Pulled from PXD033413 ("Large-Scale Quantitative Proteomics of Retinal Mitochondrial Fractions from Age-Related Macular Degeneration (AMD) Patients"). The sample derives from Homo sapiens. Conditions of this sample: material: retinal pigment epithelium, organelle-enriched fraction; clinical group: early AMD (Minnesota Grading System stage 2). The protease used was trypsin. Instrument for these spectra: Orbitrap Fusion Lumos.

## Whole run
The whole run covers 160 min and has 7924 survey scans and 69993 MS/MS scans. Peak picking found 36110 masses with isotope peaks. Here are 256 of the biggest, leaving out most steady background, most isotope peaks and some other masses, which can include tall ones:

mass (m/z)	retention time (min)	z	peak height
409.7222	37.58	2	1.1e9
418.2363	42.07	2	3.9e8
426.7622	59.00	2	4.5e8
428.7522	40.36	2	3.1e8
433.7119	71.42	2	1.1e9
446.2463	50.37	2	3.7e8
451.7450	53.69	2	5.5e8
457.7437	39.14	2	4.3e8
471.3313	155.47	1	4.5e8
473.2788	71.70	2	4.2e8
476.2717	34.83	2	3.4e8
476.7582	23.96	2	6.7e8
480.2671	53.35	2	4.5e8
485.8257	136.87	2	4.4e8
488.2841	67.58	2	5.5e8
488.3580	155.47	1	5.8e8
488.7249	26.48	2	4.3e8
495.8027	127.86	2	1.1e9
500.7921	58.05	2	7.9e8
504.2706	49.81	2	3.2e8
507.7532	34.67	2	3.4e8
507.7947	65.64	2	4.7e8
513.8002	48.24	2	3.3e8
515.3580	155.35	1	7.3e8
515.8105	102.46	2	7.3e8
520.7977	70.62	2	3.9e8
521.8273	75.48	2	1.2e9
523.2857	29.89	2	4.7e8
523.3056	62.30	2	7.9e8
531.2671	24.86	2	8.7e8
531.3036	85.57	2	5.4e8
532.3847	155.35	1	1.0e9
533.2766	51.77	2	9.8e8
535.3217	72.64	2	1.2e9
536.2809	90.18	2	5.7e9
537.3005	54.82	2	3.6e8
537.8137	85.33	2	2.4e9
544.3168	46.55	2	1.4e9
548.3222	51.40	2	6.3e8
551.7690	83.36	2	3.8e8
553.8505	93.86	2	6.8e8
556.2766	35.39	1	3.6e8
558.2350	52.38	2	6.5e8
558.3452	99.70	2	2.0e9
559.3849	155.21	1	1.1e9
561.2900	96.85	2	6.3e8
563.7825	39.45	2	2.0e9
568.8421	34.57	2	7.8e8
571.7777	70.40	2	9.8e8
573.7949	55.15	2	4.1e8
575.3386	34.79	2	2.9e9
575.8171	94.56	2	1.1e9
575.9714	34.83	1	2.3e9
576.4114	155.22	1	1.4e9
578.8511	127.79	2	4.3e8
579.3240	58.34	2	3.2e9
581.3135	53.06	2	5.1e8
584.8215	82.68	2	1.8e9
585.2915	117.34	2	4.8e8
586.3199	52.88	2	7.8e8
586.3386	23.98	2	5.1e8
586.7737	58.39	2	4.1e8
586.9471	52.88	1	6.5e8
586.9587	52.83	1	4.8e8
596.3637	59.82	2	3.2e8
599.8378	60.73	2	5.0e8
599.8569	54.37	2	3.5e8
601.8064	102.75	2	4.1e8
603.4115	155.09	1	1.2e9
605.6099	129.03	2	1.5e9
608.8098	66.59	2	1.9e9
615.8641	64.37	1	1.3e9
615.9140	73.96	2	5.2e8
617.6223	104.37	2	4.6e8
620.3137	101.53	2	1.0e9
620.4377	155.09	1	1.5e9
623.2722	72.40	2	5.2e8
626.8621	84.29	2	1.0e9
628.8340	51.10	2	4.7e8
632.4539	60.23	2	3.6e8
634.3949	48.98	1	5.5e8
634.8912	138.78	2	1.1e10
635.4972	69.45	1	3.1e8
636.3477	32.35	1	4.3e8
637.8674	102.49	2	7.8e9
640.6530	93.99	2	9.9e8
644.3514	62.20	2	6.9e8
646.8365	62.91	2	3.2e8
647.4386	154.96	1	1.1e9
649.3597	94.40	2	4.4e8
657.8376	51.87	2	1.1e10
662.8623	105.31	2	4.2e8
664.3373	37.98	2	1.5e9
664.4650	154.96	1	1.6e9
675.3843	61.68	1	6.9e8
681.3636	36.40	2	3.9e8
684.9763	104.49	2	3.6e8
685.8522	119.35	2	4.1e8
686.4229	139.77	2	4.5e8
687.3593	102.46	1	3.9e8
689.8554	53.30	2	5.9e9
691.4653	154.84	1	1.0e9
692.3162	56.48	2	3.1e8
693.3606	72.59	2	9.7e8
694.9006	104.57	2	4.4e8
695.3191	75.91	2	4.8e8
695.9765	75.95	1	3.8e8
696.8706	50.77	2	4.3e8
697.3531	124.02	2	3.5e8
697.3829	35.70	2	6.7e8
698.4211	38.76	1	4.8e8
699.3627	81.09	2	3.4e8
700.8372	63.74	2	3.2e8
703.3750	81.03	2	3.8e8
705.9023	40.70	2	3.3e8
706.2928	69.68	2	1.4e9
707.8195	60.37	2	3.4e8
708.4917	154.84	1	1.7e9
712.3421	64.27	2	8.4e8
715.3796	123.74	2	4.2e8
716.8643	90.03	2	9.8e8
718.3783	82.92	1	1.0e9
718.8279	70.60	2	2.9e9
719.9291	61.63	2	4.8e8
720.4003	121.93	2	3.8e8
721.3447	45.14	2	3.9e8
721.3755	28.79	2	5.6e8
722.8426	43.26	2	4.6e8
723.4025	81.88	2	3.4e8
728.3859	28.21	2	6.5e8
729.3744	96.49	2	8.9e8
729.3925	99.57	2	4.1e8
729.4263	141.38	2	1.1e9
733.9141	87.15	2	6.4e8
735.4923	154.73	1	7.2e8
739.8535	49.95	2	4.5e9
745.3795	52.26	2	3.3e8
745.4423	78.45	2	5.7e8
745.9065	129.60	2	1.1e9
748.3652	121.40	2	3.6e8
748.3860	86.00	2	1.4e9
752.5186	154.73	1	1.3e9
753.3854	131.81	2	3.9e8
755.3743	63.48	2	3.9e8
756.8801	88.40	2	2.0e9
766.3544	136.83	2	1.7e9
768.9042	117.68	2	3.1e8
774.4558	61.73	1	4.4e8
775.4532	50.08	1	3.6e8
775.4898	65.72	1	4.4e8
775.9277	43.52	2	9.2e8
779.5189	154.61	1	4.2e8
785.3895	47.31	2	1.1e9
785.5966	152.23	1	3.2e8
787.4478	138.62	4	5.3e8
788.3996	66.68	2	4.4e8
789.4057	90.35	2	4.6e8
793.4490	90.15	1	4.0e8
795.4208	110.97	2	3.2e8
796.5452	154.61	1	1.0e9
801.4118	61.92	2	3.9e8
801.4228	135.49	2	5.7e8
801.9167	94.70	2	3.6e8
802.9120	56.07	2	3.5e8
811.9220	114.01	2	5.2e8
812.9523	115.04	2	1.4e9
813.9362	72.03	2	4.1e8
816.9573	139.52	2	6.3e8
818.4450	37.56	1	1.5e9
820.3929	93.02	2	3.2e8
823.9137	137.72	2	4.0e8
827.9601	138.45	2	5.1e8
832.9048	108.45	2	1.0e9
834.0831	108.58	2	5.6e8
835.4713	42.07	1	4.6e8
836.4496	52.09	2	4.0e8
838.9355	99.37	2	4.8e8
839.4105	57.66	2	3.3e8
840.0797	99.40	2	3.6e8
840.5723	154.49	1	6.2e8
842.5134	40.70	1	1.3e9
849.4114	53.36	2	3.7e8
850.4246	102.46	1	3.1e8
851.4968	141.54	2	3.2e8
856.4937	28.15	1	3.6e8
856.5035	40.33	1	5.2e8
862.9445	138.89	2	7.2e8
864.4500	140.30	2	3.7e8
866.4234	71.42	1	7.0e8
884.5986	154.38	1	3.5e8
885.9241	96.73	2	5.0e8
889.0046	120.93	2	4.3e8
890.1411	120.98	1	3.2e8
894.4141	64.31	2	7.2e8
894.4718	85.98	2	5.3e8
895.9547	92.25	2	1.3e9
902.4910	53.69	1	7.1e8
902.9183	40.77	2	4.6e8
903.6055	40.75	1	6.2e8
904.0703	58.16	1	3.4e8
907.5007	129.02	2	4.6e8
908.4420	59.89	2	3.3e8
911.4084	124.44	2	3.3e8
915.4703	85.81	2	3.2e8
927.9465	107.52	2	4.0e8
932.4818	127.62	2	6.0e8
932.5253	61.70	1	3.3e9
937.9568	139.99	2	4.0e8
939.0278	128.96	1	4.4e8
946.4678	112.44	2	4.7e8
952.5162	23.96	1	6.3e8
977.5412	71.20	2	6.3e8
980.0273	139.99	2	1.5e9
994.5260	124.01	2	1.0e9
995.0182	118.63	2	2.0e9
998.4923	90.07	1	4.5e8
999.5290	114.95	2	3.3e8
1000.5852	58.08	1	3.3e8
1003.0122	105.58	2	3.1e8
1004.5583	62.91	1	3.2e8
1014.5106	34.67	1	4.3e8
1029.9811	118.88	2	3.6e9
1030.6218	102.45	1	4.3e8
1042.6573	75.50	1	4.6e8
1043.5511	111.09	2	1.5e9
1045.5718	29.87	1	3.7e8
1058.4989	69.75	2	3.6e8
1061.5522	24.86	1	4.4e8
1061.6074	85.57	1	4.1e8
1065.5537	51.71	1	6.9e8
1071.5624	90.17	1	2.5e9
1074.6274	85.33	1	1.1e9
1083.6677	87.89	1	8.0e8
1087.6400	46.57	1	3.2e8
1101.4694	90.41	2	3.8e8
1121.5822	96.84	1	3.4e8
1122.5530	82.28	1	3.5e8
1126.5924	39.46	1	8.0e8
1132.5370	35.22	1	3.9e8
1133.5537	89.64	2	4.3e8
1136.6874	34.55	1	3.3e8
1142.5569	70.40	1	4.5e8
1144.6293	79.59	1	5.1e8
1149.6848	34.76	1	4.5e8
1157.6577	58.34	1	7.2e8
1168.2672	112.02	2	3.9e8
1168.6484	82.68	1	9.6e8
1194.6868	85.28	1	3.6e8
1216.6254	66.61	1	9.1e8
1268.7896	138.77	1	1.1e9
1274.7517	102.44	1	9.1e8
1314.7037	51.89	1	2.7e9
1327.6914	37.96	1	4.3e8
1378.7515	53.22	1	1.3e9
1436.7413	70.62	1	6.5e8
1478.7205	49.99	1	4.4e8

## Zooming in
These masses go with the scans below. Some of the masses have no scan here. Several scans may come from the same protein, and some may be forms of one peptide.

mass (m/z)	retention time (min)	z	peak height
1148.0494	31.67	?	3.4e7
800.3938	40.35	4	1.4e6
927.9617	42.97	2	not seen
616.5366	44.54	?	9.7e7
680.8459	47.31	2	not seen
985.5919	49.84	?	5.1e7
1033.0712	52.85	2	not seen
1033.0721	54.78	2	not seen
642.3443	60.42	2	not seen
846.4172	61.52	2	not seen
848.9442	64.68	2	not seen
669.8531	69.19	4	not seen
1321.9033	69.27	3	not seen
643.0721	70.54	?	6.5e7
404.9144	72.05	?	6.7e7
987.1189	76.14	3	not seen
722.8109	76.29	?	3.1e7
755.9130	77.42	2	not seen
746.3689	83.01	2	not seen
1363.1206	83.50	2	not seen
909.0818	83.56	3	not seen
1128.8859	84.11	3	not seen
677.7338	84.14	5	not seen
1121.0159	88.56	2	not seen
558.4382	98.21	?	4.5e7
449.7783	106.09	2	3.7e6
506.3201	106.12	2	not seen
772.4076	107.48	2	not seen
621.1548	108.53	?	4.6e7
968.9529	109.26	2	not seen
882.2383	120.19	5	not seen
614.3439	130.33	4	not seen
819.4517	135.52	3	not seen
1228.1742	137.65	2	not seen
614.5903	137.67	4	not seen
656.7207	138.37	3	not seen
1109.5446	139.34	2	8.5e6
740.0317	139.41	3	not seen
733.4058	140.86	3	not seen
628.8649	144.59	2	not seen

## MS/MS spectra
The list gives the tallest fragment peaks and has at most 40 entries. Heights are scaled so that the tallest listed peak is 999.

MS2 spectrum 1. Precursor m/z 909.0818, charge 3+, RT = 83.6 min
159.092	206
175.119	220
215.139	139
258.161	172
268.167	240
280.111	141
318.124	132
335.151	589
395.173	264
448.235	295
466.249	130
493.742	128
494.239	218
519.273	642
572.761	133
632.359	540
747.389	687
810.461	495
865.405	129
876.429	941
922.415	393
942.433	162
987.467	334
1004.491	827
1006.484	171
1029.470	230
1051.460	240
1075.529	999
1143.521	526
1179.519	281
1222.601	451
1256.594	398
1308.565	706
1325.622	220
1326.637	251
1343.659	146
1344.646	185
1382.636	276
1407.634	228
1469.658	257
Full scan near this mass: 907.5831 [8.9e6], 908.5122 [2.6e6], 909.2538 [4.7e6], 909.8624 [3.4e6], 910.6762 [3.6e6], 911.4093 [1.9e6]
Candidate: LTAMATHSESNLSC[Carbamidomethyl]FAQEDIAIC[Carbamidomethyl]R
Match confidence: 0.99
Other contenders: none
From: Protein 4.2 (EPB42, P16452)
What each peak is: 175.119: y1, 215.139: b2, 268.167: b3-H2O, 318.124: y2-NH3, 335.151: y2, 448.235: y3, 493.742: y8-H2O²⁺, 494.239: y8-NH3²⁺, 519.273: y4, 632.359: y5, 747.389: y6, 876.429: y7, 942.433: b9, 987.467: y8-NH3, 1004.491: y8, 1029.470: b10, 1075.529: y9, 1143.521: b11, 1222.601: y10, 1256.594: b12, 1325.622: b13-H2O, 1326.637: b13-H2O+i, 1382.636: y11, 1469.658: y12

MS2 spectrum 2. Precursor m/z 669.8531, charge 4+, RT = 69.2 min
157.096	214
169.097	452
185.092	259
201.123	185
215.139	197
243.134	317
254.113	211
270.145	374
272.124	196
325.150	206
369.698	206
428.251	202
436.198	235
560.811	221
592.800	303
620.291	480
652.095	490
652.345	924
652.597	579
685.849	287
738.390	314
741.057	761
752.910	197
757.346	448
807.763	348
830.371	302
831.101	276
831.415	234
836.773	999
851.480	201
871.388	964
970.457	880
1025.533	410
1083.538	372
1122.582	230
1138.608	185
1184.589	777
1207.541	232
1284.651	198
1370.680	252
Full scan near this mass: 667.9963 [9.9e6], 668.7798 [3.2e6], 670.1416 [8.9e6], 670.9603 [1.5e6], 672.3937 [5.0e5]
Candidate: APSSLPLRGDAQISVTLVNHSEQEK
Match confidence: 0.90
Other contenders: none
From: Protein 4.2 (EPB42, P16452)
What each peak is: 157.096: int(PS-CO), 169.097: b2, 185.092: int(PS), 201.123: int(SL), 215.139: int(TL), 254.113: int(PSS-H2O), 272.124: int(PSS), 325.150: b4-H2O, 428.251: int(QISV), 436.198: y7²⁺, 592.800: y10²⁺, 620.291: y5, 652.095: y24⁴⁺, 652.345: y24⁴⁺+i, 652.597: y24⁴⁺+2i, 685.849: y12²⁺, 738.390: b15-NH3²⁺, 741.057: y20³⁺, 757.346: y6, 807.763: y22³⁺, 836.773: y23³⁺, 871.388: y7, 970.457: y8, 1083.538: y9, 1184.589: y10, 1370.680: y12

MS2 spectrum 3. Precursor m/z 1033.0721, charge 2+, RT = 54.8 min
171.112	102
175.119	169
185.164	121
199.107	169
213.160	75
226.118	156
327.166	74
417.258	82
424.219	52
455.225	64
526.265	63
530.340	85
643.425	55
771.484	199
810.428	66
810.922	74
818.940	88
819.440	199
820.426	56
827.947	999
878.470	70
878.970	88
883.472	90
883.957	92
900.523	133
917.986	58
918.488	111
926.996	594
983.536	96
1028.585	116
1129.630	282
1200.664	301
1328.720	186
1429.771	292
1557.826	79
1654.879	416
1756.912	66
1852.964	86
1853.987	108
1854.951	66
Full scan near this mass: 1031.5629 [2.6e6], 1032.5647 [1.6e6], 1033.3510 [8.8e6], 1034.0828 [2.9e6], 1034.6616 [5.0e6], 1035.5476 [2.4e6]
Candidate: VLPTPQTQATQEGALLNKR
Match confidence: 0.99
Other contenders: none
From: Protein 4.2 (EPB42, P16452)
What each peak is: 171.112: int(PT-CO), 175.119: y1, 185.164: a2, 199.107: int(PT), 213.160: b2, 226.118: int(PQ), 327.166: int(TPQ), 417.258: y3, 424.219: int(PTPQ), 455.225: int(PQTQ), 526.265: int(PQTQA), 530.340: y4, 643.425: y5, 771.484: y7, 818.940: y15-H2O²⁺, 819.440: y15-NH3²⁺, 827.947: y15²⁺, 878.470: y16²⁺, 878.970: y16²⁺+i, 900.523: y8, 917.986: y17-H2O²⁺, 918.488: y17-H2O²⁺+i, 926.996: y17²⁺, 983.536: y18²⁺, 1028.585: y9, 1129.630: y10, 1200.664: y11, 1328.720: y12, 1429.771: y13, 1557.826: y14, 1654.879: y15, 1852.964: y17

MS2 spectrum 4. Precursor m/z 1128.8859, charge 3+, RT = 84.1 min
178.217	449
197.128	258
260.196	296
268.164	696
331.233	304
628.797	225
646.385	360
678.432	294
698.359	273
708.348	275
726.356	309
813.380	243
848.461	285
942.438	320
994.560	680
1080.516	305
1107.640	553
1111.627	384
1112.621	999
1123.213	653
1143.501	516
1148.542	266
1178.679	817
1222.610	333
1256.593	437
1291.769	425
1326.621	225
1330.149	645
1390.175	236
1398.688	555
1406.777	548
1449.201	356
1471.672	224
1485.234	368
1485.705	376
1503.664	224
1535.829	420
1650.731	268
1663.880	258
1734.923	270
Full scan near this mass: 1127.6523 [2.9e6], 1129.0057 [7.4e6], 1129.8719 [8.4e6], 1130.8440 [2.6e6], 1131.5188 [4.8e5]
Against scan 1, the neutral mass is about 659.41 Da heavier. Recurring here: scan 1's b9, b11 and b12. Moved by the same mass: that scan's y2 to 994.560 (y8 here), y3 to 1107.640 (y9 here), y4 to 1178.679 (y10 here), y5 to 1291.769 (y11 here), y6 to 1406.777 (y12 here).
Candidate: LTAMATHSESNLSC[Carbamidomethyl]FAQEDIAIC[Carbamidomethyl]RPHLAIK
Match confidence: 0.99
Other contenders: none
From: Protein 4.2 (EPB42, P16452)
What each peak is: 197.128: b2-H2O, 260.196: y2, 268.164: b3-H2O, 331.233: y3, 628.797: b12²⁺, 646.385: y11²⁺, 678.432: y6, 698.359: a7, 708.348: b7-H2O, 726.356: b7, 813.380: b8, 942.438: b9, 994.560: y8, 1107.640: y9, 1123.213: p-NH3³⁺, 1143.501: b11, 1178.679: y10, 1256.593: b12, 1291.769: y11, 1330.149: y23²⁺, 1390.175: y24-NH3²⁺, 1398.688: y24²⁺, 1406.777: y12, 1449.201: y25²⁺, 1503.664: b14, 1535.829: y13, 1650.731: b15, 1663.880: y14, 1734.923: y15

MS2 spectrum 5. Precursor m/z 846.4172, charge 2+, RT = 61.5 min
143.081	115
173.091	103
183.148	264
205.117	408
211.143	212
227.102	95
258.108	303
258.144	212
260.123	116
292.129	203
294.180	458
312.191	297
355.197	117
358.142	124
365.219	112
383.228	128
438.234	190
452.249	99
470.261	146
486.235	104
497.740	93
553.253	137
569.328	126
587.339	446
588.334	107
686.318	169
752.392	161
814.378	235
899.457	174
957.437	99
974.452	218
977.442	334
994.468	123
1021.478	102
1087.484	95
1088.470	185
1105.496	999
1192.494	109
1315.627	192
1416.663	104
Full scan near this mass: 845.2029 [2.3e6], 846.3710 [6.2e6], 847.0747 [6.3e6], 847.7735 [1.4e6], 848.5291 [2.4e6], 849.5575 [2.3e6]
Candidate: MPEKAEQYQPLTASV
Match confidence: 0.99
Other contenders: none
From: Protein 4.2 (EPB42, P16452)
What each peak is: 173.091: int(TA), 183.148: int(PL-CO), 205.117: y2, 211.143: int(PL), 227.102: int(PE), 258.108: int(EQ), 258.144: y3-H2O, 260.123: int(TAS), 292.129: int(QY), 294.180: int(PLT-H2O), 312.191: int(PLT), 355.197: int(PEK), 358.142: b3, 383.228: int(PLTA), 470.261: int(PLTAS), 486.235: b4, 553.253: b9²⁺, 569.328: y6-H2O, 587.339: y6, 686.318: b6, 814.378: b7, 977.442: b8, 1087.484: b9-H2O, 1088.470: b9-NH3, 1105.496: b9, 1315.627: b11, 1416.663: b12

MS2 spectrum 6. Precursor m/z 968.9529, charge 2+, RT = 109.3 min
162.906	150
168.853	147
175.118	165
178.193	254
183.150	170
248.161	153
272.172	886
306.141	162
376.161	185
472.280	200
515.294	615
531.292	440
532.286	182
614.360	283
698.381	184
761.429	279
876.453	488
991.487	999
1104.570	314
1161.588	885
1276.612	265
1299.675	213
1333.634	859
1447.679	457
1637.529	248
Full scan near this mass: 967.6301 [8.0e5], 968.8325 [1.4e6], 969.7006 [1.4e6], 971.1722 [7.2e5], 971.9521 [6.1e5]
Candidate: AVGDFNGDGIDDFVSGVPR
Match confidence: 0.99
Other contenders: none
From: Integrin alpha-V (ITGAV, P06756)
What each peak is: 175.118: y1, 272.172: y2, 515.294: y5, 614.360: y6, 761.429: y7, 876.453: y8, 991.487: y9, 1104.570: y10, 1161.588: y11, 1276.612: y12, 1333.634: y13, 1447.679: y14

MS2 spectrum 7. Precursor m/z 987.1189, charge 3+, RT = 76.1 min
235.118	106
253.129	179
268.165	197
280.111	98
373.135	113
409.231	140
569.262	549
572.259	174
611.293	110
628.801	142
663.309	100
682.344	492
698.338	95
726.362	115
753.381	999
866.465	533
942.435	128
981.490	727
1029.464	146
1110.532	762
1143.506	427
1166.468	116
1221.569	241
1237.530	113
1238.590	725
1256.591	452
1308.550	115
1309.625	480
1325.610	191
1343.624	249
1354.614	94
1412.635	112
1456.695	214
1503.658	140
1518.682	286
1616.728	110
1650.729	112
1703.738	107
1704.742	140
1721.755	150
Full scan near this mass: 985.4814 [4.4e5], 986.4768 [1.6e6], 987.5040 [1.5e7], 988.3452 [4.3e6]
Against scan 1, this peptide measures about 234.11 Da heavier. The peaks in common include that scan's b9, b10, b11 and b12. Shifted by that mass: that scan's y1 to 409.231 (y3 here), y2 to 569.262 (y4 here), y3 to 682.344 (y5 here), y4 to 753.381 (y6 here), y5 to 866.465 (y7 here).
Candidate: LTAMATHSESNLSC[Carbamidomethyl]FAQEDIAIC[Carbamidomethyl]RPH
Match confidence: 0.99
Other contenders: none
From: Protein 4.2 (EPB42, P16452)
What each peak is: 235.118: y2-H2O, 253.129: y2, 268.165: b3-H2O, 373.135: int(QED), 409.231: y3, 569.262: y4, 572.259: b11²⁺, 611.293: y10-NH3²⁺, 628.801: b12²⁺, 663.309: b13-H2O²⁺, 682.344: y5, 726.362: b7, 753.381: y6, 866.465: y7, 942.435: b9, 981.490: y8, 1029.464: b10, 1110.532: y9, 1143.506: b11, 1221.569: y10-NH3, 1238.590: y10, 1256.591: b12, 1309.625: y11, 1325.610: b13-H2O, 1343.624: b13, 1456.695: y12, 1503.658: b14, 1616.728: y13, 1650.729: b15, 1703.738: y14, 1704.742: b16-NH3, 1721.755: b16

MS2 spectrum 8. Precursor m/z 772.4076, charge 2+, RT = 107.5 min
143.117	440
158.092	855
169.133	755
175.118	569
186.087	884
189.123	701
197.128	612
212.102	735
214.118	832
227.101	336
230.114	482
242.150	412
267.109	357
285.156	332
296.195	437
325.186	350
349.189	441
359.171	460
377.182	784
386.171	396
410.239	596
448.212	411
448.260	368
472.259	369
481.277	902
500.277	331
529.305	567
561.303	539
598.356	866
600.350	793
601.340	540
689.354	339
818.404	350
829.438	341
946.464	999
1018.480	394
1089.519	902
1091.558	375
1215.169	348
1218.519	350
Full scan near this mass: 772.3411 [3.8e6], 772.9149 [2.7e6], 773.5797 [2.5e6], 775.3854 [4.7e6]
Candidate: ASAFALQEQPVVNAV
Match confidence: 0.99
Other contenders: none
From: Dihydrolipoyllysine-residue succinyltransferase component of 2-oxoglutarate dehydrogenase complex, mitochondrial (DLST, P36957)
What each peak is: 189.123: y2, 212.102: b3-H2O, 230.114: b3, 285.156: y3-H2O, 296.195: int(PVV), 325.186: int(QPV), 349.189: a4, 359.171: b4-H2O, 377.182: b4, 410.239: int(PVVN), 481.277: int(PVVNA), 561.303: b6, 598.356: y6, 818.404: b8, 946.464: b9

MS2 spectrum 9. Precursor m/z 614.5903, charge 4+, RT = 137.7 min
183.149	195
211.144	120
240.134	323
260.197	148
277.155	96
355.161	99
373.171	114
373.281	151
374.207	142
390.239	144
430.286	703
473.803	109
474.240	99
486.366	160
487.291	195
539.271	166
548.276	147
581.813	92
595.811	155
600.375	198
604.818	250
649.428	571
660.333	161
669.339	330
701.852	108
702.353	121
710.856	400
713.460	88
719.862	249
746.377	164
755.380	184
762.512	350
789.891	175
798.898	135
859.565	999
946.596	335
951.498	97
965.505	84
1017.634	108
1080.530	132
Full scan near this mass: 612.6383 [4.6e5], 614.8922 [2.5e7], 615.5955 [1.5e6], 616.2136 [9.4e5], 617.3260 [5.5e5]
Candidate: EKDN[Deamidated]GIRPPSLETASPLYLLLK
Match confidence: 0.85
Other contenders: none of these (prob. 0.15)
From: Protein 4.2 (EPB42, P16452)
What each peak is: 183.149: int(PL-CO), 211.144: int(PL), 240.134: b2-H2O, 260.197: y2, 277.155: int(LY), 355.161: b3-H2O, 373.171: b3, 373.281: y3, 374.207: int(PLY), 390.239: int(LYL), 430.286: y7²⁺, 473.803: y8²⁺, 486.366: y4, 487.291: int(PLYL), 539.271: b10-H2O²⁺, 548.276: b10²⁺, 595.811: b11-H2O²⁺, 600.375: int(PLYLL), 604.818: b11²⁺, 649.428: y5, 660.333: b12-H2O²⁺, 669.339: b12²⁺, 710.856: b13-H2O²⁺, 713.460: int(PLYLLL), 719.862: b13²⁺, 746.377: b14-H2O²⁺, 755.380: b14²⁺, 762.512: y6, 789.891: b15-H2O²⁺, 798.898: b15²⁺, 859.565: y7, 946.596: y8, 1017.634: y9

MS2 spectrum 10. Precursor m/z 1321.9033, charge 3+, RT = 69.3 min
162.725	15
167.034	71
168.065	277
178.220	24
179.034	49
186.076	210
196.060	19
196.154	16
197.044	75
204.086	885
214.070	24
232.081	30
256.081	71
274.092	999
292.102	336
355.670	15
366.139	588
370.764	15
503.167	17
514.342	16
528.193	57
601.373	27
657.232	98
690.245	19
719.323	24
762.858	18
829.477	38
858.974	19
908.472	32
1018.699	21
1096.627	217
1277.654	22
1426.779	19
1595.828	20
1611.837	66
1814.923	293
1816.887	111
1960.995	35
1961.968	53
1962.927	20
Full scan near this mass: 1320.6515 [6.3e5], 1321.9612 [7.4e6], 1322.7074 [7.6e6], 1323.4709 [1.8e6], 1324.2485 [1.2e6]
Candidate: AN[Glycan:HexNAc4Hex5Fuc1NeuAc2]TTQPGIVEGGQVLK picked at isotope +1
Match confidence: 0.90
Other contenders: none
From: Integrin alpha-V (ITGAV, P06756)
What each peak is: 168.065: HexNAc-2H2O oxonium, 186.076: HexNAc-H2O oxonium, 204.086: HexNAc oxonium, 274.092: NeuAc-H2O oxonium, 292.102: NeuAc oxonium, 366.139: HexHexNAc oxonium, 528.193: Hex2HexNAc oxonium, 601.373: y6, 657.232: HexHexNAcNeuAc oxonium, 829.477: y8, 1096.627: y11, 1426.779: y14, 1814.923: Y1, 1960.995: Y1+Fuc

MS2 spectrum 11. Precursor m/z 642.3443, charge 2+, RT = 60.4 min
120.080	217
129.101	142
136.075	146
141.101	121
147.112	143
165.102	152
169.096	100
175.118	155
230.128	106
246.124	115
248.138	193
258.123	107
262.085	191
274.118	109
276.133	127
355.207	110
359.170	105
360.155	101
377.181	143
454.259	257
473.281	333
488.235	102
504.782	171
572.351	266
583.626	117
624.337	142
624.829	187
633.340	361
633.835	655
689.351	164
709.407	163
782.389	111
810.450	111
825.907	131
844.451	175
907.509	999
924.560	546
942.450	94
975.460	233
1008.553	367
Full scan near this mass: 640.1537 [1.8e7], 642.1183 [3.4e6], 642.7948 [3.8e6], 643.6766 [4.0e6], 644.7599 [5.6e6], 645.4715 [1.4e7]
Candidate: QFTPTHVGLQR
Match confidence: 0.99
Other contenders: none
From: Protein 4.2 (EPB42, P16452)
What each peak is: 120.080: Imm-F, 175.118: y1, 248.138: a2, 258.123: b2-H2O, 276.133: b2, 355.207: y6²⁺, 359.170: b3-H2O, 360.155: b3-NH3, 377.181: b3, 454.259: y8²⁺, 473.281: y4, 504.782: y9²⁺, 572.351: y5, 633.340: p-H2O²⁺, 633.835: p-NH3²⁺, 709.407: y6, 810.450: y7, 907.509: y8, 1008.553: y9

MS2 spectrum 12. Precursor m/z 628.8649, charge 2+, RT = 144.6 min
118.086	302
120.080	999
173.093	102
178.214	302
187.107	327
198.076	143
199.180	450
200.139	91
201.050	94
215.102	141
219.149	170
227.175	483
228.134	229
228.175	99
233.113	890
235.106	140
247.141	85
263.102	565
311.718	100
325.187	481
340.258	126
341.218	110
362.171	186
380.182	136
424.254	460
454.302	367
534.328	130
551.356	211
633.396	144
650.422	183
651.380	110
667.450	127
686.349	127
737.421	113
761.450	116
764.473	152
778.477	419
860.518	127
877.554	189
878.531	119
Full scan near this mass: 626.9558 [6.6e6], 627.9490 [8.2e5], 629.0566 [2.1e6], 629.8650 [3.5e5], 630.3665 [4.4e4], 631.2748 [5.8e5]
Candidate: ILLNPVQVFDV
Match confidence: 0.99
Other contenders: none
From: Diacylglycerol kinase epsilon (DGKE, P52429)
What each peak is: 118.086: y1, 120.080: Imm-F, 199.180: a2, 200.139: int(LN-CO), 215.102: y2-H2O, 227.175: b2, 228.134: int(LN), 233.113: y2, 235.106: int(FD-CO), 263.102: int(FD), 325.187: int(LNP), 340.258: b3, 341.218: int(LLN), 362.171: y3-H2O, 380.182: y3, 424.254: int(LNPV), 454.302: b4, 534.328: b5-NH3, 551.356: b5, 633.396: b6-NH3, 650.422: b6, 686.349: int(PVQVFD), 761.450: b7-NH3, 778.477: b7, 860.518: b8-NH3, 877.554: b8

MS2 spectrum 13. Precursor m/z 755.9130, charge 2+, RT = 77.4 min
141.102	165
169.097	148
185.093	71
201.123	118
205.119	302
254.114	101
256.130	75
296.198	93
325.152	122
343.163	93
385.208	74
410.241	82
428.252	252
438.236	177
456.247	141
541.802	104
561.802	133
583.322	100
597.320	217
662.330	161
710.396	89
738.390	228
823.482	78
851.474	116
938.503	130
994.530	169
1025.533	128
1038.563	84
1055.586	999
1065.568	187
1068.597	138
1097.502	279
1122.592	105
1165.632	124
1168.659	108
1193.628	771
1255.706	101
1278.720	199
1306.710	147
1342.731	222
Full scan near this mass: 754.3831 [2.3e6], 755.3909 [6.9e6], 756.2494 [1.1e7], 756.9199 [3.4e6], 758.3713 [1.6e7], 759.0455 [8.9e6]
Candidate: APSSLPLRGDAQISV
Match confidence: 0.99
Other contenders: none
From: Protein 4.2 (EPB42, P16452)
What each peak is: 141.102: a2, 169.097: b2, 185.093: int(PS), 201.123: int(SL), 205.119: y2, 256.130: b3, 325.152: b4-H2O, 343.163: b4, 385.208: int(PSSL), 428.252: y4-H2O, 438.236: b5-H2O, 456.247: b5, 597.320: b12²⁺, 994.530: b10, 1038.563: y10-NH3, 1055.586: y10, 1065.568: b11, 1165.632: a12, 1168.659: y11, 1193.628: b12, 1255.706: y12, 1278.720: a13, 1306.710: b13, 1342.731: y13

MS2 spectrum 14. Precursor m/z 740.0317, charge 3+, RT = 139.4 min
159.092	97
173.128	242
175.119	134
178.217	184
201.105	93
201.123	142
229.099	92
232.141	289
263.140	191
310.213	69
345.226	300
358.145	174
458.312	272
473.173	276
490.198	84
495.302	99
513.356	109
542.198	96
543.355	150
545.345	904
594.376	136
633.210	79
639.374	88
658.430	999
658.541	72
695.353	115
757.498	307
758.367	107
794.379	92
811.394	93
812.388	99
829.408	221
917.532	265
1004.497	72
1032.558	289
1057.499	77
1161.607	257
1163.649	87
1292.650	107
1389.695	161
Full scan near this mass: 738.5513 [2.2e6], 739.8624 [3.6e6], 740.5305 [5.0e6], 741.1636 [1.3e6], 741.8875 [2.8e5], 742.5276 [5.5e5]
Candidate: SLQNSLDAPMEDC[Carbamidomethyl]VISILGR
Match confidence: 0.99
Other contenders: none
From: Protein 4.2 (EPB42, P16452)
What each peak is: 173.128: a2, 175.119: y1, 201.123: b2, 232.141: y2, 345.226: y3, 358.145: int(PME), 458.312: y4, 473.173: int(PMED), 545.345: y5, 658.430: y6, 695.353: y12²⁺, 757.498: y7, 758.367: b7, 811.394: b8-H2O, 812.388: b8-NH3, 829.408: b8, 917.532: y8, 1032.558: y9, 1057.499: b10, 1161.607: y10, 1292.650: y11, 1389.695: y12

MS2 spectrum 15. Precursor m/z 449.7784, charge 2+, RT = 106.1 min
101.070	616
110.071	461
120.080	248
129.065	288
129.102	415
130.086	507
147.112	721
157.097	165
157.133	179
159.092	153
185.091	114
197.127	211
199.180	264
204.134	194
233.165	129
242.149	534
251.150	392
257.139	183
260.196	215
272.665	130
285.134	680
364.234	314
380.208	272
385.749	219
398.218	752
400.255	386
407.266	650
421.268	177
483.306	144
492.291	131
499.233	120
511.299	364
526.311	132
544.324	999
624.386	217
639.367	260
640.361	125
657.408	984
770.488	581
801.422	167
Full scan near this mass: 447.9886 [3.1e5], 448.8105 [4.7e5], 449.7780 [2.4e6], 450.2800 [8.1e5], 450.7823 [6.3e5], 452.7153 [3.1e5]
Candidate: GALLHFLK
Match confidence: 0.99
Other contenders: none
From: Protein 4.2 (EPB42, P16452)
What each peak is: 101.070: a2, 110.071: Imm-H, 120.080: Imm-F, 129.065: b2, 129.102: y1-H2O, 130.086: y1-NH3, 147.112: y1, 242.149: b3, 251.150: int(LH), 257.139: int(HF-CO), 260.196: y2, 272.665: y4²⁺, 285.134: int(HF), 364.234: int(LLH), 385.749: y6²⁺, 398.218: int(LHF), 407.266: y3, 421.268: y7²⁺, 492.291: b5, 511.299: int(LLHF), 526.311: y4-H2O, 544.324: y4, 657.408: y5, 770.488: y6

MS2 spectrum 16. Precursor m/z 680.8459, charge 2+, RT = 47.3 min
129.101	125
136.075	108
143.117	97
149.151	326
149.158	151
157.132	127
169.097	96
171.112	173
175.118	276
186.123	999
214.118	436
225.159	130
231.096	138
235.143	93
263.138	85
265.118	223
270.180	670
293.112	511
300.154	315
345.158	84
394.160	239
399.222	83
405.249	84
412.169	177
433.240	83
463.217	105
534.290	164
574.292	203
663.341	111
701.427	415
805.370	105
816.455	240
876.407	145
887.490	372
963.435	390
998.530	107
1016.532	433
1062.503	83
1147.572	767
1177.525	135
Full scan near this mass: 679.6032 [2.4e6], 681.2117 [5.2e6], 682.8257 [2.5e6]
Candidate: NVMEADGIKLDR
Match confidence: 0.99
Other contenders: none
From: Diacylglycerol kinase epsilon (DGKE, P52429)
What each peak is: 143.117: int(GI-CO), 171.112: int(GI), 175.118: y1, 186.123: a2, 214.118: b2, 345.158: b3, 574.292: y10²⁺, 701.427: y6, 816.455: y7, 887.490: y8, 998.530: y9-H2O, 1016.532: y9, 1147.572: y10

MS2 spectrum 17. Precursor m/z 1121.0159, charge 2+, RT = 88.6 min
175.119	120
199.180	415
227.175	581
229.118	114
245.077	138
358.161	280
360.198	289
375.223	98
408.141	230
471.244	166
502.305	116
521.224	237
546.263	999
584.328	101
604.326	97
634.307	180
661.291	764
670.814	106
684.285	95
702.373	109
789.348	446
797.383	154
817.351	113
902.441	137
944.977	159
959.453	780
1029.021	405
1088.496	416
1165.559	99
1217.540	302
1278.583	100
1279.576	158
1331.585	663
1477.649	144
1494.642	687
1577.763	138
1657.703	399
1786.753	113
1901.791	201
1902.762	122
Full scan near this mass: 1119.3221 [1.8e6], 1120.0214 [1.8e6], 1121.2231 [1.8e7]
Candidate: LLIDEYYNEEGLQN[Deamidated]GEGQR
Match confidence: 0.99
Other contenders: none
From: Protein 4.2 (EPB42, P16452)
What each peak is: 175.119: y1, 199.180: a2, 227.175: b2, 229.118: int(ID), 245.077: int(DE), 358.161: int(IDE), 360.198: y3, 408.141: int(DEY), 471.244: int(LIDE), 521.224: int(IDEY), 546.263: y5, 584.328: b5, 661.291: y6, 789.348: y7, 902.441: y8, 959.453: y9, 1088.496: y10, 1217.540: y11, 1331.585: y12, 1494.642: y13, 1657.703: y14, 1786.753: y15, 1901.791: y16

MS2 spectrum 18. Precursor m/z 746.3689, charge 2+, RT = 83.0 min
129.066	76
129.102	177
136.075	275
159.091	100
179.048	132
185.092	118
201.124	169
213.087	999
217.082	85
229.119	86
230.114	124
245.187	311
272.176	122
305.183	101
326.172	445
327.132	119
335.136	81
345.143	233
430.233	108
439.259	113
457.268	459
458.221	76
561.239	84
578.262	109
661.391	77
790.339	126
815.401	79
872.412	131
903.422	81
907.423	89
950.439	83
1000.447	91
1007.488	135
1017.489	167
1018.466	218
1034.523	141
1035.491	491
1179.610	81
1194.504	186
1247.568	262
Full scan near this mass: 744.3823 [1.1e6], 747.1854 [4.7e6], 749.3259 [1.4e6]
Candidate: GATDIDKNGYPDLI
Match confidence: 0.99
Other contenders: none
From: Integrin alpha-V (ITGAV, P06756)
What each peak is: 129.066: b2, 136.075: Imm-Y, 185.092: int(PD-CO), 201.124: int(DI-CO), 213.087: int(PD), 217.082: int(TD), 229.119: int(DI), 230.114: b3, 245.187: y2, 326.172: int(PDL), 327.132: b4-H2O, 335.136: int(NGY), 345.143: b4, 430.233: a5, 439.259: y4-H2O, 457.268: y4, 458.221: b5, 815.401: b8, 872.412: b9, 1007.488: a10, 1017.489: y9-NH3, 1018.466: b10-NH3, 1034.523: y9, 1035.491: b10, 1247.568: b12

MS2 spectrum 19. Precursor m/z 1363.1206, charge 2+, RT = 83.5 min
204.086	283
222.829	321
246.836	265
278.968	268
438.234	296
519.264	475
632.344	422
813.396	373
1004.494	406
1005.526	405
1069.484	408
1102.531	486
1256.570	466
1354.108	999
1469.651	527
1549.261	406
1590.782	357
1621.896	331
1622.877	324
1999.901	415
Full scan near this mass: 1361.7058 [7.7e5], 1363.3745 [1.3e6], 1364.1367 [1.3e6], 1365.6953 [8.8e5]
Same neutral mass as scan 1, at another charge and at about the same time. Recurring here: scan 1's b12, y4, y5, y8 and y12.
Candidate: LTAMATHSESNLSC[Carbamidomethyl]FAQEDIAIC[Carbamidomethyl]R
Match confidence: 0.90
Other contenders: none
From: Protein 4.2 (EPB42, P16452)
What each peak is: 519.264: y4, 632.344: y5, 813.396: b8, 1004.494: y8, 1256.570: b12, 1354.108: p-H2O²⁺, 1469.651: y12, 1999.901: y17

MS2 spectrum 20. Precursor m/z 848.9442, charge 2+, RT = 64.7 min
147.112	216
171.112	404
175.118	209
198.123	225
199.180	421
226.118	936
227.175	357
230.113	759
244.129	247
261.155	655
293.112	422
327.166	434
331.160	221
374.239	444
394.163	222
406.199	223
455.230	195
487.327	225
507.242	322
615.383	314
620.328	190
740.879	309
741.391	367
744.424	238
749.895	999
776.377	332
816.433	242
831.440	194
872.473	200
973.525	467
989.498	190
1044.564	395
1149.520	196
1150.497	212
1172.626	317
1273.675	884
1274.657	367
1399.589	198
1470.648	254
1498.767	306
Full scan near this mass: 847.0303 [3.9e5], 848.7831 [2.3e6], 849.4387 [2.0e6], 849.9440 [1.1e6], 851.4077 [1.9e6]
Candidate: PTPQTQATQEGALLNK
Match confidence: 0.99
Other contenders: none
From: Protein 4.2 (EPB42, P16452)
What each peak is: 147.112: y1, 171.112: a2, 198.123: int(PQ-CO), 199.180: int(LL-CO), 226.118: int(PQ), 227.175: int(LL), 230.113: int(QT), 244.129: y2-NH3, 261.155: y2, 327.166: int(TPQ), 374.239: y3, 487.327: y4, 615.383: y6, 741.391: y14-NH3²⁺, 744.424: y7, 749.895: y14²⁺, 872.473: y8, 973.525: y9, 1044.564: y10, 1172.626: y11, 1273.675: y12, 1498.767: y14

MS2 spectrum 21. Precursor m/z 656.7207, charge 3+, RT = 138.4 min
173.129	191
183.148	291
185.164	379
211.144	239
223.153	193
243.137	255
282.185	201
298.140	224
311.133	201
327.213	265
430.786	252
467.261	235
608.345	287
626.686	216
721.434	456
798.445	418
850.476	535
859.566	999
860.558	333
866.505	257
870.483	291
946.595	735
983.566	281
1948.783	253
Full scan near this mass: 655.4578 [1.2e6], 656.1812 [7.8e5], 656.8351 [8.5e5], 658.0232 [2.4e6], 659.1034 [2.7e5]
Candidate: GIRPPSLETASPLYLLLK
Match confidence: 0.90
Other contenders: none
From: Protein 4.2 (EPB42, P16452)
What each peak is: 183.148: int(PL-CO), 211.144: int(PL), 327.213: b3, 467.261: b9-H2O²⁺, 608.345: b6, 721.434: b7, 798.445: b15²⁺, 850.476: b8, 859.566: y7, 946.595: y8

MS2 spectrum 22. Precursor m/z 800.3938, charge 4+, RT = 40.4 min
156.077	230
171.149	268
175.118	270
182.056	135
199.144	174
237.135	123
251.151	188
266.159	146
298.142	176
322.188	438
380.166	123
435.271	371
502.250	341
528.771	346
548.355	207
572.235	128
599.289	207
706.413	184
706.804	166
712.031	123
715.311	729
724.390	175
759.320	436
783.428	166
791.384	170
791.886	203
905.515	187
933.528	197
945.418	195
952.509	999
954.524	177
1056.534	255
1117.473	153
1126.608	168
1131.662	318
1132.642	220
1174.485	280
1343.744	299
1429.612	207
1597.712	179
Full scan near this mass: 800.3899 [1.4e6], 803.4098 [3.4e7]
Candidate: LAHLLASAQKEPEAAAPAPGTGGDSVC[Carbamidomethyl]GETHR
Match confidence: 0.90
Other contenders: none
From: Golgin subfamily A member 2 (GOLGA2, Q08379)
What each peak is: 175.118: y1, 251.151: int(HL), 298.142: int(PEA), 322.188: b3, 380.166: y6²⁺, 435.271: b4, 548.355: b5, 599.289: y5, 706.413: b7, 706.804: y14-NH3²⁺, 715.311: y14²⁺, 759.320: y6, 905.515: b9, 945.418: y8, 1117.473: y10, 1174.485: y11, 1429.612: y14, 1597.712: y16

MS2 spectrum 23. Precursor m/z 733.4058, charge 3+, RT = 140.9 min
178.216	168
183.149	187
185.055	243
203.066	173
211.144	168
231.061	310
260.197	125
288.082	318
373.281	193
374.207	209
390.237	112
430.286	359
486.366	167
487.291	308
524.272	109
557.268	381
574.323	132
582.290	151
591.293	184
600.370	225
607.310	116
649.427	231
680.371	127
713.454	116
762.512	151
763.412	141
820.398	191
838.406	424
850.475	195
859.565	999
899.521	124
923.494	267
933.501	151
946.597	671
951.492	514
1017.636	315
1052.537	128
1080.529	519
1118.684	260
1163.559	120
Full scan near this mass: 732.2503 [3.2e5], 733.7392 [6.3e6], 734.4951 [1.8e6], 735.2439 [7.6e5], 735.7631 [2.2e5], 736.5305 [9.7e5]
Relative to scan 9, the neutral mass is about 257.14 Da lighter. Recurring here: that scan's y3, y4, y5, y6, y7, y7²⁺, y8 and y9. Moved by the same mass, divided by the ion's charge: that scan's b13²⁺ to 591.293 (b11²⁺ here).
Candidate: DN[Deamidated]GIRPPSLETASPLYLLLK
Match confidence: 0.98
Other contenders: none
From: Protein 4.2 (EPB42, P16452)
What each peak is: 183.149: int(PL-CO), 203.066: a2, 211.144: int(PL), 231.061: b2, 260.197: y2, 288.082: b3, 373.281: y3, 374.207: int(PLY), 390.237: int(LYL), 430.286: y7²⁺, 486.366: y4, 487.291: int(PLYL), 524.272: int(PPSLE), 557.268: b5, 582.290: b11-H2O²⁺, 591.293: b11²⁺, 649.427: y5, 762.512: y6, 820.398: b8-H2O, 838.406: b8, 859.565: y7, 899.521: y16²⁺, 923.494: a9, 946.597: y8, 951.492: b9, 1017.636: y9, 1052.537: a10, 1080.529: b10, 1118.684: y10, 1163.559: b11-H2O

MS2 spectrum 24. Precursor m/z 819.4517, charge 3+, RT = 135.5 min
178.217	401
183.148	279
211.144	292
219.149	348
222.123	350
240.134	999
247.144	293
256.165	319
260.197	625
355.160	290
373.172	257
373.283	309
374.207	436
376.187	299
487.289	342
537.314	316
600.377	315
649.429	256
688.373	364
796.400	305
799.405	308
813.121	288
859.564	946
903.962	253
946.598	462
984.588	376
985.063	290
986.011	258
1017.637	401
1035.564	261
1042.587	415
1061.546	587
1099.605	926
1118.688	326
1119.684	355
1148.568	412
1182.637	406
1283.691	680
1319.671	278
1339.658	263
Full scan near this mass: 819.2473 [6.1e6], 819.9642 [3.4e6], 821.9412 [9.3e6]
Candidate: EKDN[Deamidated]GIRPPSLETASPLYLLLK picked at isotope +1
Match confidence: 0.90
Other contenders: none
From: Protein 4.2 (EPB42, P16452)
What each peak is: 183.148: int(PL-CO), 211.144: int(PL), 240.134: b2-H2O, 260.197: y2, 355.160: b3-H2O, 373.172: b3, 373.283: y3, 374.207: int(PLY), 487.289: int(PLYL), 600.377: int(PLYLL), 649.429: y5, 796.400: b7-H2O, 813.121: p-H2O³⁺, 859.564: y7, 903.962: b17²⁺, 946.598: y8, 984.588: y18²⁺, 1017.637: y9, 1099.605: y20²⁺, 1118.688: y10, 1119.684: y10+i, 1319.671: b12-H2O

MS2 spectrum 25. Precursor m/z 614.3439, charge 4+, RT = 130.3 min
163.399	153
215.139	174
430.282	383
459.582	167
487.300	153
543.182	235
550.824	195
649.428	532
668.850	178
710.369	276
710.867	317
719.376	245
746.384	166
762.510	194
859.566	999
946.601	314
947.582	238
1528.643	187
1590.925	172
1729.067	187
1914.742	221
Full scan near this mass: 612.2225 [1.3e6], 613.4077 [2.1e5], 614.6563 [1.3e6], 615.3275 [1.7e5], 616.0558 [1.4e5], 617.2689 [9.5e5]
Relative to scan 9, the neutral mass is about 0.99 Da lighter. Recurring here: that scan's y5, y6, y7, y7²⁺ and y8. Shifted by that mass, divided by the ion's charge: that scan's b12²⁺ to 668.850, b13²⁺ to 719.376.
Candidate: EKDNGIRPPSLETASPLYLLLK
Match confidence: 0.90
Other contenders: none
From: Protein 4.2 (EPB42, P16452)
What each peak is: 430.282: y7²⁺, 649.428: y5, 668.850: b12²⁺, 710.369: b13-H2O²⁺, 710.867: b13-NH3²⁺, 719.376: b13²⁺, 746.384: b14-NH3²⁺, 762.510: y6, 859.566: y7, 946.601: y8

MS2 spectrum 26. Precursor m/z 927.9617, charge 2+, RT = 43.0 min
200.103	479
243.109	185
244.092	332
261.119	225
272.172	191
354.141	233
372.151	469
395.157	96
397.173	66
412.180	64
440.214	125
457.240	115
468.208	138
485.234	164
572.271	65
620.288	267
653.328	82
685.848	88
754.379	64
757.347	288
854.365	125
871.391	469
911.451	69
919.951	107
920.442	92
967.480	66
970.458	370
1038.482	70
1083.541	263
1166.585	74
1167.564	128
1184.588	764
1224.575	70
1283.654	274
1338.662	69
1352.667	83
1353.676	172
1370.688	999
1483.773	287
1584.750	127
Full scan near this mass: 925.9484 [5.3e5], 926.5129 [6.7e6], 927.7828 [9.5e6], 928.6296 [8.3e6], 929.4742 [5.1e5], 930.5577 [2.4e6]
Relative to scan 2, this peptide measures about 821.47 Da lighter. Recurring here: that scan's y5, y6, y7, y8, y9, y10, y12 and y12²⁺.
Candidate: GDAQISVTLVNHSEQEK
Match confidence: 0.99
Other contenders: none
From: Protein 4.2 (EPB42, P16452)
What each peak is: 200.103: int(AQ), 244.092: b3, 354.141: b4-H2O, 372.151: b4, 457.240: a5, 468.208: b5-NH3, 485.234: b5, 572.271: b6, 620.288: y5, 653.328: b7-H2O, 685.848: y12²⁺, 754.379: b8-H2O, 757.347: y6, 854.365: y7-NH3, 871.391: y7, 970.458: y8, 1083.541: y9, 1166.585: y10-H2O, 1167.564: y10-NH3, 1184.588: y10, 1283.654: y11, 1352.667: y12-H2O, 1370.688: y12, 1483.773: y13

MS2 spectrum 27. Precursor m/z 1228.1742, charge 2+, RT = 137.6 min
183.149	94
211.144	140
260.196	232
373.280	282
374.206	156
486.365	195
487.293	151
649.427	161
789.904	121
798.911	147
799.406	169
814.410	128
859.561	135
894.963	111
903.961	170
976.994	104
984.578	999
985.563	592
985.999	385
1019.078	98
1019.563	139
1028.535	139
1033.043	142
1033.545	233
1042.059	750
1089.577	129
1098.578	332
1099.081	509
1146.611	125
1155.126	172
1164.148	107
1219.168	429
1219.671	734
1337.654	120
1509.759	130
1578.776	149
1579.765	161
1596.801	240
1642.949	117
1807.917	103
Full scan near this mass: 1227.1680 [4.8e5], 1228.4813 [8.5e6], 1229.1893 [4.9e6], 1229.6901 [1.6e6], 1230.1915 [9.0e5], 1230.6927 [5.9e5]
Same neutral mass as scan 9, at another charge and at about the same time. Shared peaks include that scan's b15²⁺, y2, y3, y4, y5 and y7.
Candidate: EKDN[Deamidated]GIRPPSLETASPLYLLLK
Match confidence: 0.85
Other contenders: none of these (prob. 0.15)
From: Protein 4.2 (EPB42, P16452)
What each peak is: 183.149: int(PL-CO), 211.144: int(PL), 260.196: y2, 373.280: y3, 374.206: int(PLY), 486.365: y4, 487.293: int(PLYL), 649.427: y5, 789.904: b15-H2O²⁺, 798.911: b15²⁺, 799.406: b15²⁺+i, 814.410: b7, 859.561: y7, 894.963: b17-H2O²⁺, 903.961: b17²⁺, 976.994: b18-NH3²⁺, 984.578: y18²⁺, 1033.043: b19-H2O²⁺, 1033.545: b19-NH3²⁺, 1042.059: b19²⁺, 1089.577: b20-H2O²⁺, 1098.578: b20²⁺, 1099.081: b20²⁺+i, 1146.611: b21-NH3²⁺, 1155.126: b21²⁺, 1219.168: p-H2O²⁺, 1219.671: p-NH3²⁺, 1337.654: b12, 1509.759: b14, 1578.776: b15-H2O, 1579.765: b15-NH3, 1596.801: b15

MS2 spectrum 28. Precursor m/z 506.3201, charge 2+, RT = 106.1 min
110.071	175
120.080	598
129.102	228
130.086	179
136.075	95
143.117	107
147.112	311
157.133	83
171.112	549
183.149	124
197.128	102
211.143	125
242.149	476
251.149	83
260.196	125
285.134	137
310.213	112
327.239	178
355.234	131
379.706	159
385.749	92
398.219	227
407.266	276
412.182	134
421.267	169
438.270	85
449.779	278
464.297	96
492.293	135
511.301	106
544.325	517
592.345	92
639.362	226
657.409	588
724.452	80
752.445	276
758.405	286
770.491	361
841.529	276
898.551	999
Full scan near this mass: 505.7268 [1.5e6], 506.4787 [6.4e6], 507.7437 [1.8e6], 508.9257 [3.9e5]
Against scan 15, the neutral mass is about 113.08 Da heavier. Shared peaks include scan 15's y1, y2, y3, y4, y5, y6, y6²⁺ and y7²⁺. Shifted by that mass: scan 15's b2 to 242.149 (b3 here), b3 to 355.234 (b4 here).
Candidate: LGALLHFLK
Match confidence: 0.99
Other contenders: none
From: Protein 4.2 (EPB42, P16452)
What each peak is: 110.071: Imm-H, 120.080: Imm-F, 129.102: y1-H2O, 130.086: y1-NH3, 143.117: a2, 147.112: y1, 171.112: b2, 242.149: b3, 251.149: int(LH), 260.196: y2, 285.134: int(HF), 327.239: a4, 355.234: b4, 385.749: y6²⁺, 398.219: int(LHF), 407.266: y3, 421.267: y7²⁺, 449.779: y8²⁺, 511.301: int(LLHF), 544.325: y4, 657.409: y5, 724.452: a7, 752.445: b7, 770.491: y6, 841.529: y7, 898.551: y8

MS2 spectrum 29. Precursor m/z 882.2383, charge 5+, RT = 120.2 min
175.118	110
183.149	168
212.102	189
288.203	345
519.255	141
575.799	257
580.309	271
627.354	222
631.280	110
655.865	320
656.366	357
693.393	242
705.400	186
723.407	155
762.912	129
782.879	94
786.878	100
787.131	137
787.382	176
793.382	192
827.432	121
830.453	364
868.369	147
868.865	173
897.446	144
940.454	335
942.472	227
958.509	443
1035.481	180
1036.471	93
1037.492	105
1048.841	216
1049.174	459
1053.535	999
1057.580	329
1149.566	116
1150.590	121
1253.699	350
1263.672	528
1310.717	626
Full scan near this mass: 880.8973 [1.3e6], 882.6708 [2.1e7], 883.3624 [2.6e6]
Candidate: unidentified

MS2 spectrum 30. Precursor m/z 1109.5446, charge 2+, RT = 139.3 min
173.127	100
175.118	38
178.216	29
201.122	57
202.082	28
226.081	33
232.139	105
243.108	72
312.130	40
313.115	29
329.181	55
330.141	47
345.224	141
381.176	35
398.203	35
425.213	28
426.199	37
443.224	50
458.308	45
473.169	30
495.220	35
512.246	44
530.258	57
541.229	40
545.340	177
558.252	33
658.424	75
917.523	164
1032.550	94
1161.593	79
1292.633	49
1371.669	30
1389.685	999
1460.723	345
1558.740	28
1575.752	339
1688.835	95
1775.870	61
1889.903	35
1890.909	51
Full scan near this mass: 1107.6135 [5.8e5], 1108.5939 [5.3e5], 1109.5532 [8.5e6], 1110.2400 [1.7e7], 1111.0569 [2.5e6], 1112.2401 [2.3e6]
The same neutral mass as scan 14, at another charge and at about the same time. Recurring here: scan 14's y4, y5, y6, y8, y9, y10, y11 and y12.
Candidate: SLQNSLDAPMEDC[Carbamidomethyl]VISILGR
Match confidence: 0.99
Other contenders: none
From: Protein 4.2 (EPB42, P16452)
What each peak is: 173.127: a2, 175.118: y1, 201.122: b2, 202.082: int(NS), 232.139: y2, 243.108: int(QN), 312.130: int(QNS-H2O), 329.181: b3, 330.141: int(QNS), 345.224: y3, 425.213: b4-H2O, 426.199: b4-NH3, 443.224: b4, 458.308: y4, 473.169: int(PMED), 512.246: b5-H2O, 530.258: b5, 545.340: y5, 658.424: y6, 917.523: y8, 1032.550: y9, 1161.593: y10, 1292.633: y11, 1371.669: y12-H2O, 1389.685: y12, 1460.723: y13, 1575.752: y14, 1688.835: y15, 1775.870: y16, 1889.903: y17, 1890.909: y17+i

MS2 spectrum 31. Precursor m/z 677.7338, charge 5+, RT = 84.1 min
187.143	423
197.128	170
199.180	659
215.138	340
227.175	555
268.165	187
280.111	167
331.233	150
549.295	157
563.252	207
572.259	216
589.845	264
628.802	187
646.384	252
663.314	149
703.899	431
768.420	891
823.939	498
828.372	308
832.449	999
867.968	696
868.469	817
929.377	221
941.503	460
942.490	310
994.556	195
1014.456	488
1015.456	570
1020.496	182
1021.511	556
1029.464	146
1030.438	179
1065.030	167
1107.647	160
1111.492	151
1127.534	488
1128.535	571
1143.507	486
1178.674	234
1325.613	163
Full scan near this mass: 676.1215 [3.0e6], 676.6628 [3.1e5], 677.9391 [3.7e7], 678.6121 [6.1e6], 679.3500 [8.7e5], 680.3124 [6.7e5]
Same neutral mass as scan 4, at another charge and at about the same time. Shared peaks include scan 4's b11, b12²⁺, y3, y8, y9, y10 and y11²⁺.
Candidate: LTAMATHSESNLSC[Carbamidomethyl]FAQEDIAIC[Carbamidomethyl]RPHLAIK
Match confidence: 0.99
Other contenders: none
From: Protein 4.2 (EPB42, P16452)
What each peak is: 187.143: a2, 197.128: b2-H2O, 215.138: b2, 268.165: b3-H2O, 331.233: y3, 563.252: b11-H2O²⁺, 572.259: b11²⁺, 589.845: y10²⁺, 628.802: b12²⁺, 646.384: y11²⁺, 663.314: b13-H2O²⁺, 703.899: y12²⁺, 768.420: y13²⁺, 823.939: y14-NH3²⁺, 832.449: y14²⁺, 867.968: y15²⁺, 868.469: y15²⁺+i, 941.503: y16²⁺, 994.556: y8, 1021.511: y17²⁺, 1029.464: b10, 1065.030: y18²⁺, 1107.647: y9, 1143.507: b11, 1178.674: y10, 1325.613: b13-H2O

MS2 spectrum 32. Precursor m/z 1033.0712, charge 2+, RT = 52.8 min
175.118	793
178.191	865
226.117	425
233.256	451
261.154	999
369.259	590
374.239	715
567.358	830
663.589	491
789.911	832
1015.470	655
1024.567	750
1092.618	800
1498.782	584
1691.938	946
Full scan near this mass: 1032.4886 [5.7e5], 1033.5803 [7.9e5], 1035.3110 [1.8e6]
Relative to scan 20, the neutral mass is about 368.25 Da heavier. Recurring here: scan 20's y2, y3 and y14.
Candidate: RVLPTPQTQATQEGALLNK
Match confidence: 0.90
Other contenders: none
From: Protein 4.2 (EPB42, P16452)
What each peak is: 226.117: int(PQ), 261.154: y2, 369.259: b3, 374.239: y3, 567.358: b5, 789.911: b15²⁺, 1024.567: p-NH3²⁺, 1092.618: b10, 1498.782: y14

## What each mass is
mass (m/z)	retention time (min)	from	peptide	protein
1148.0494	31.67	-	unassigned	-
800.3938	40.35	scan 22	LAHLLASAQKEPEAAAPAPGTGGDSVC[Carbamidomethyl]GETHR	GOLGA2
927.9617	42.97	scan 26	GDAQISVTLVNHSEQEK	EPB42
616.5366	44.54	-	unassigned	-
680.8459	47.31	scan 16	NVMEADGIKLDR	DGKE
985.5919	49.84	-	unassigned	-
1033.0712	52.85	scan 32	RVLPTPQTQATQEGALLNK	EPB42
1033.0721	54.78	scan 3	VLPTPQTQATQEGALLNKR	EPB42
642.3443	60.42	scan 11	QFTPTHVGLQR	EPB42
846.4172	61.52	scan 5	MPEKAEQYQPLTASV	EPB42
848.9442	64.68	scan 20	PTPQTQATQEGALLNK	EPB42
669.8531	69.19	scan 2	APSSLPLRGDAQISVTLVNHSEQEK	EPB42
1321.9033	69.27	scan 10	AN[Glycan:HexNAc4Hex5Fuc1NeuAc2]TTQPGIVEGGQVLK picked at isotope +1	ITGAV
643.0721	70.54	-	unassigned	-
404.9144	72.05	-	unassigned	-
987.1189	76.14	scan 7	LTAMATHSESNLSC[Carbamidomethyl]FAQEDIAIC[Carbamidomethyl]RPH	EPB42
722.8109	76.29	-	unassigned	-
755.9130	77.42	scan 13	APSSLPLRGDAQISV	EPB42
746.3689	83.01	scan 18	GATDIDKNGYPDLI	ITGAV
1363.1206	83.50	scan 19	LTAMATHSESNLSC[Carbamidomethyl]FAQEDIAIC[Carbamidomethyl]R	EPB42
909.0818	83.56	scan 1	LTAMATHSESNLSC[Carbamidomethyl]FAQEDIAIC[Carbamidomethyl]R	EPB42
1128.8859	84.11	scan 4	LTAMATHSESNLSC[Carbamidomethyl]FAQEDIAIC[Carbamidomethyl]RPHLAIK	EPB42
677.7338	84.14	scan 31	LTAMATHSESNLSC[Carbamidomethyl]FAQEDIAIC[Carbamidomethyl]RPHLAIK	EPB42
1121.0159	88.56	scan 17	LLIDEYYNEEGLQN[Deamidated]GEGQR	EPB42
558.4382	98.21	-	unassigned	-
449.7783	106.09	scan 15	GALLHFLK	EPB42
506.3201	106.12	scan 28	LGALLHFLK	EPB42
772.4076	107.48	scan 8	ASAFALQEQPVVNAV	DLST
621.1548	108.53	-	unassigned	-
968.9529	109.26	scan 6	AVGDFNGDGIDDFVSGVPR	ITGAV
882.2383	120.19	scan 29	unassigned	-
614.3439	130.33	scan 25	EKDNGIRPPSLETASPLYLLLK	EPB42
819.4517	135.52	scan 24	EKDN[Deamidated]GIRPPSLETASPLYLLLK picked at isotope +1	EPB42
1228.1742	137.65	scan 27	EKDN[Deamidated]GIRPPSLETASPLYLLLK	EPB42
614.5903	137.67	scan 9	EKDN[Deamidated]GIRPPSLETASPLYLLLK	EPB42
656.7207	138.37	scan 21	GIRPPSLETASPLYLLLK	EPB42
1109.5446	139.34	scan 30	SLQNSLDAPMEDC[Carbamidomethyl]VISILGR	EPB42
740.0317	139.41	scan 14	SLQNSLDAPMEDC[Carbamidomethyl]VISILGR	EPB42
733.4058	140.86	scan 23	DN[Deamidated]GIRPPSLETASPLYLLLK	EPB42
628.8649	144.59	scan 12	ILLNPVQVFDV	DGKE

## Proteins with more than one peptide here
- Scans 1, 2, 3, 4, 5, 7, 9, 11, 13, 14, 15, 17, 19, 20, 21, 23, 24, 25, 26, 27, 28, 30, 31 and 32: 18 peptides of Protein 4.2 (EPB42, P16452). These scans cover residues 215-223, 226-245, 302-320, 459-505, 564-628 and 653-663 of its 691 residues.
- Scans 6, 10 and 18: 3 peptides of Integrin alpha-V (ITGAV, P06756). These scans cover residues 73-88, 257-275 and 440-453 of its 1048 residues.
- Scans 12 and 16: 2 peptides of Diacylglycerol kinase epsilon (DGKE, P52429). These scans cover residues 242-252 and 338-349 of its 567 residues.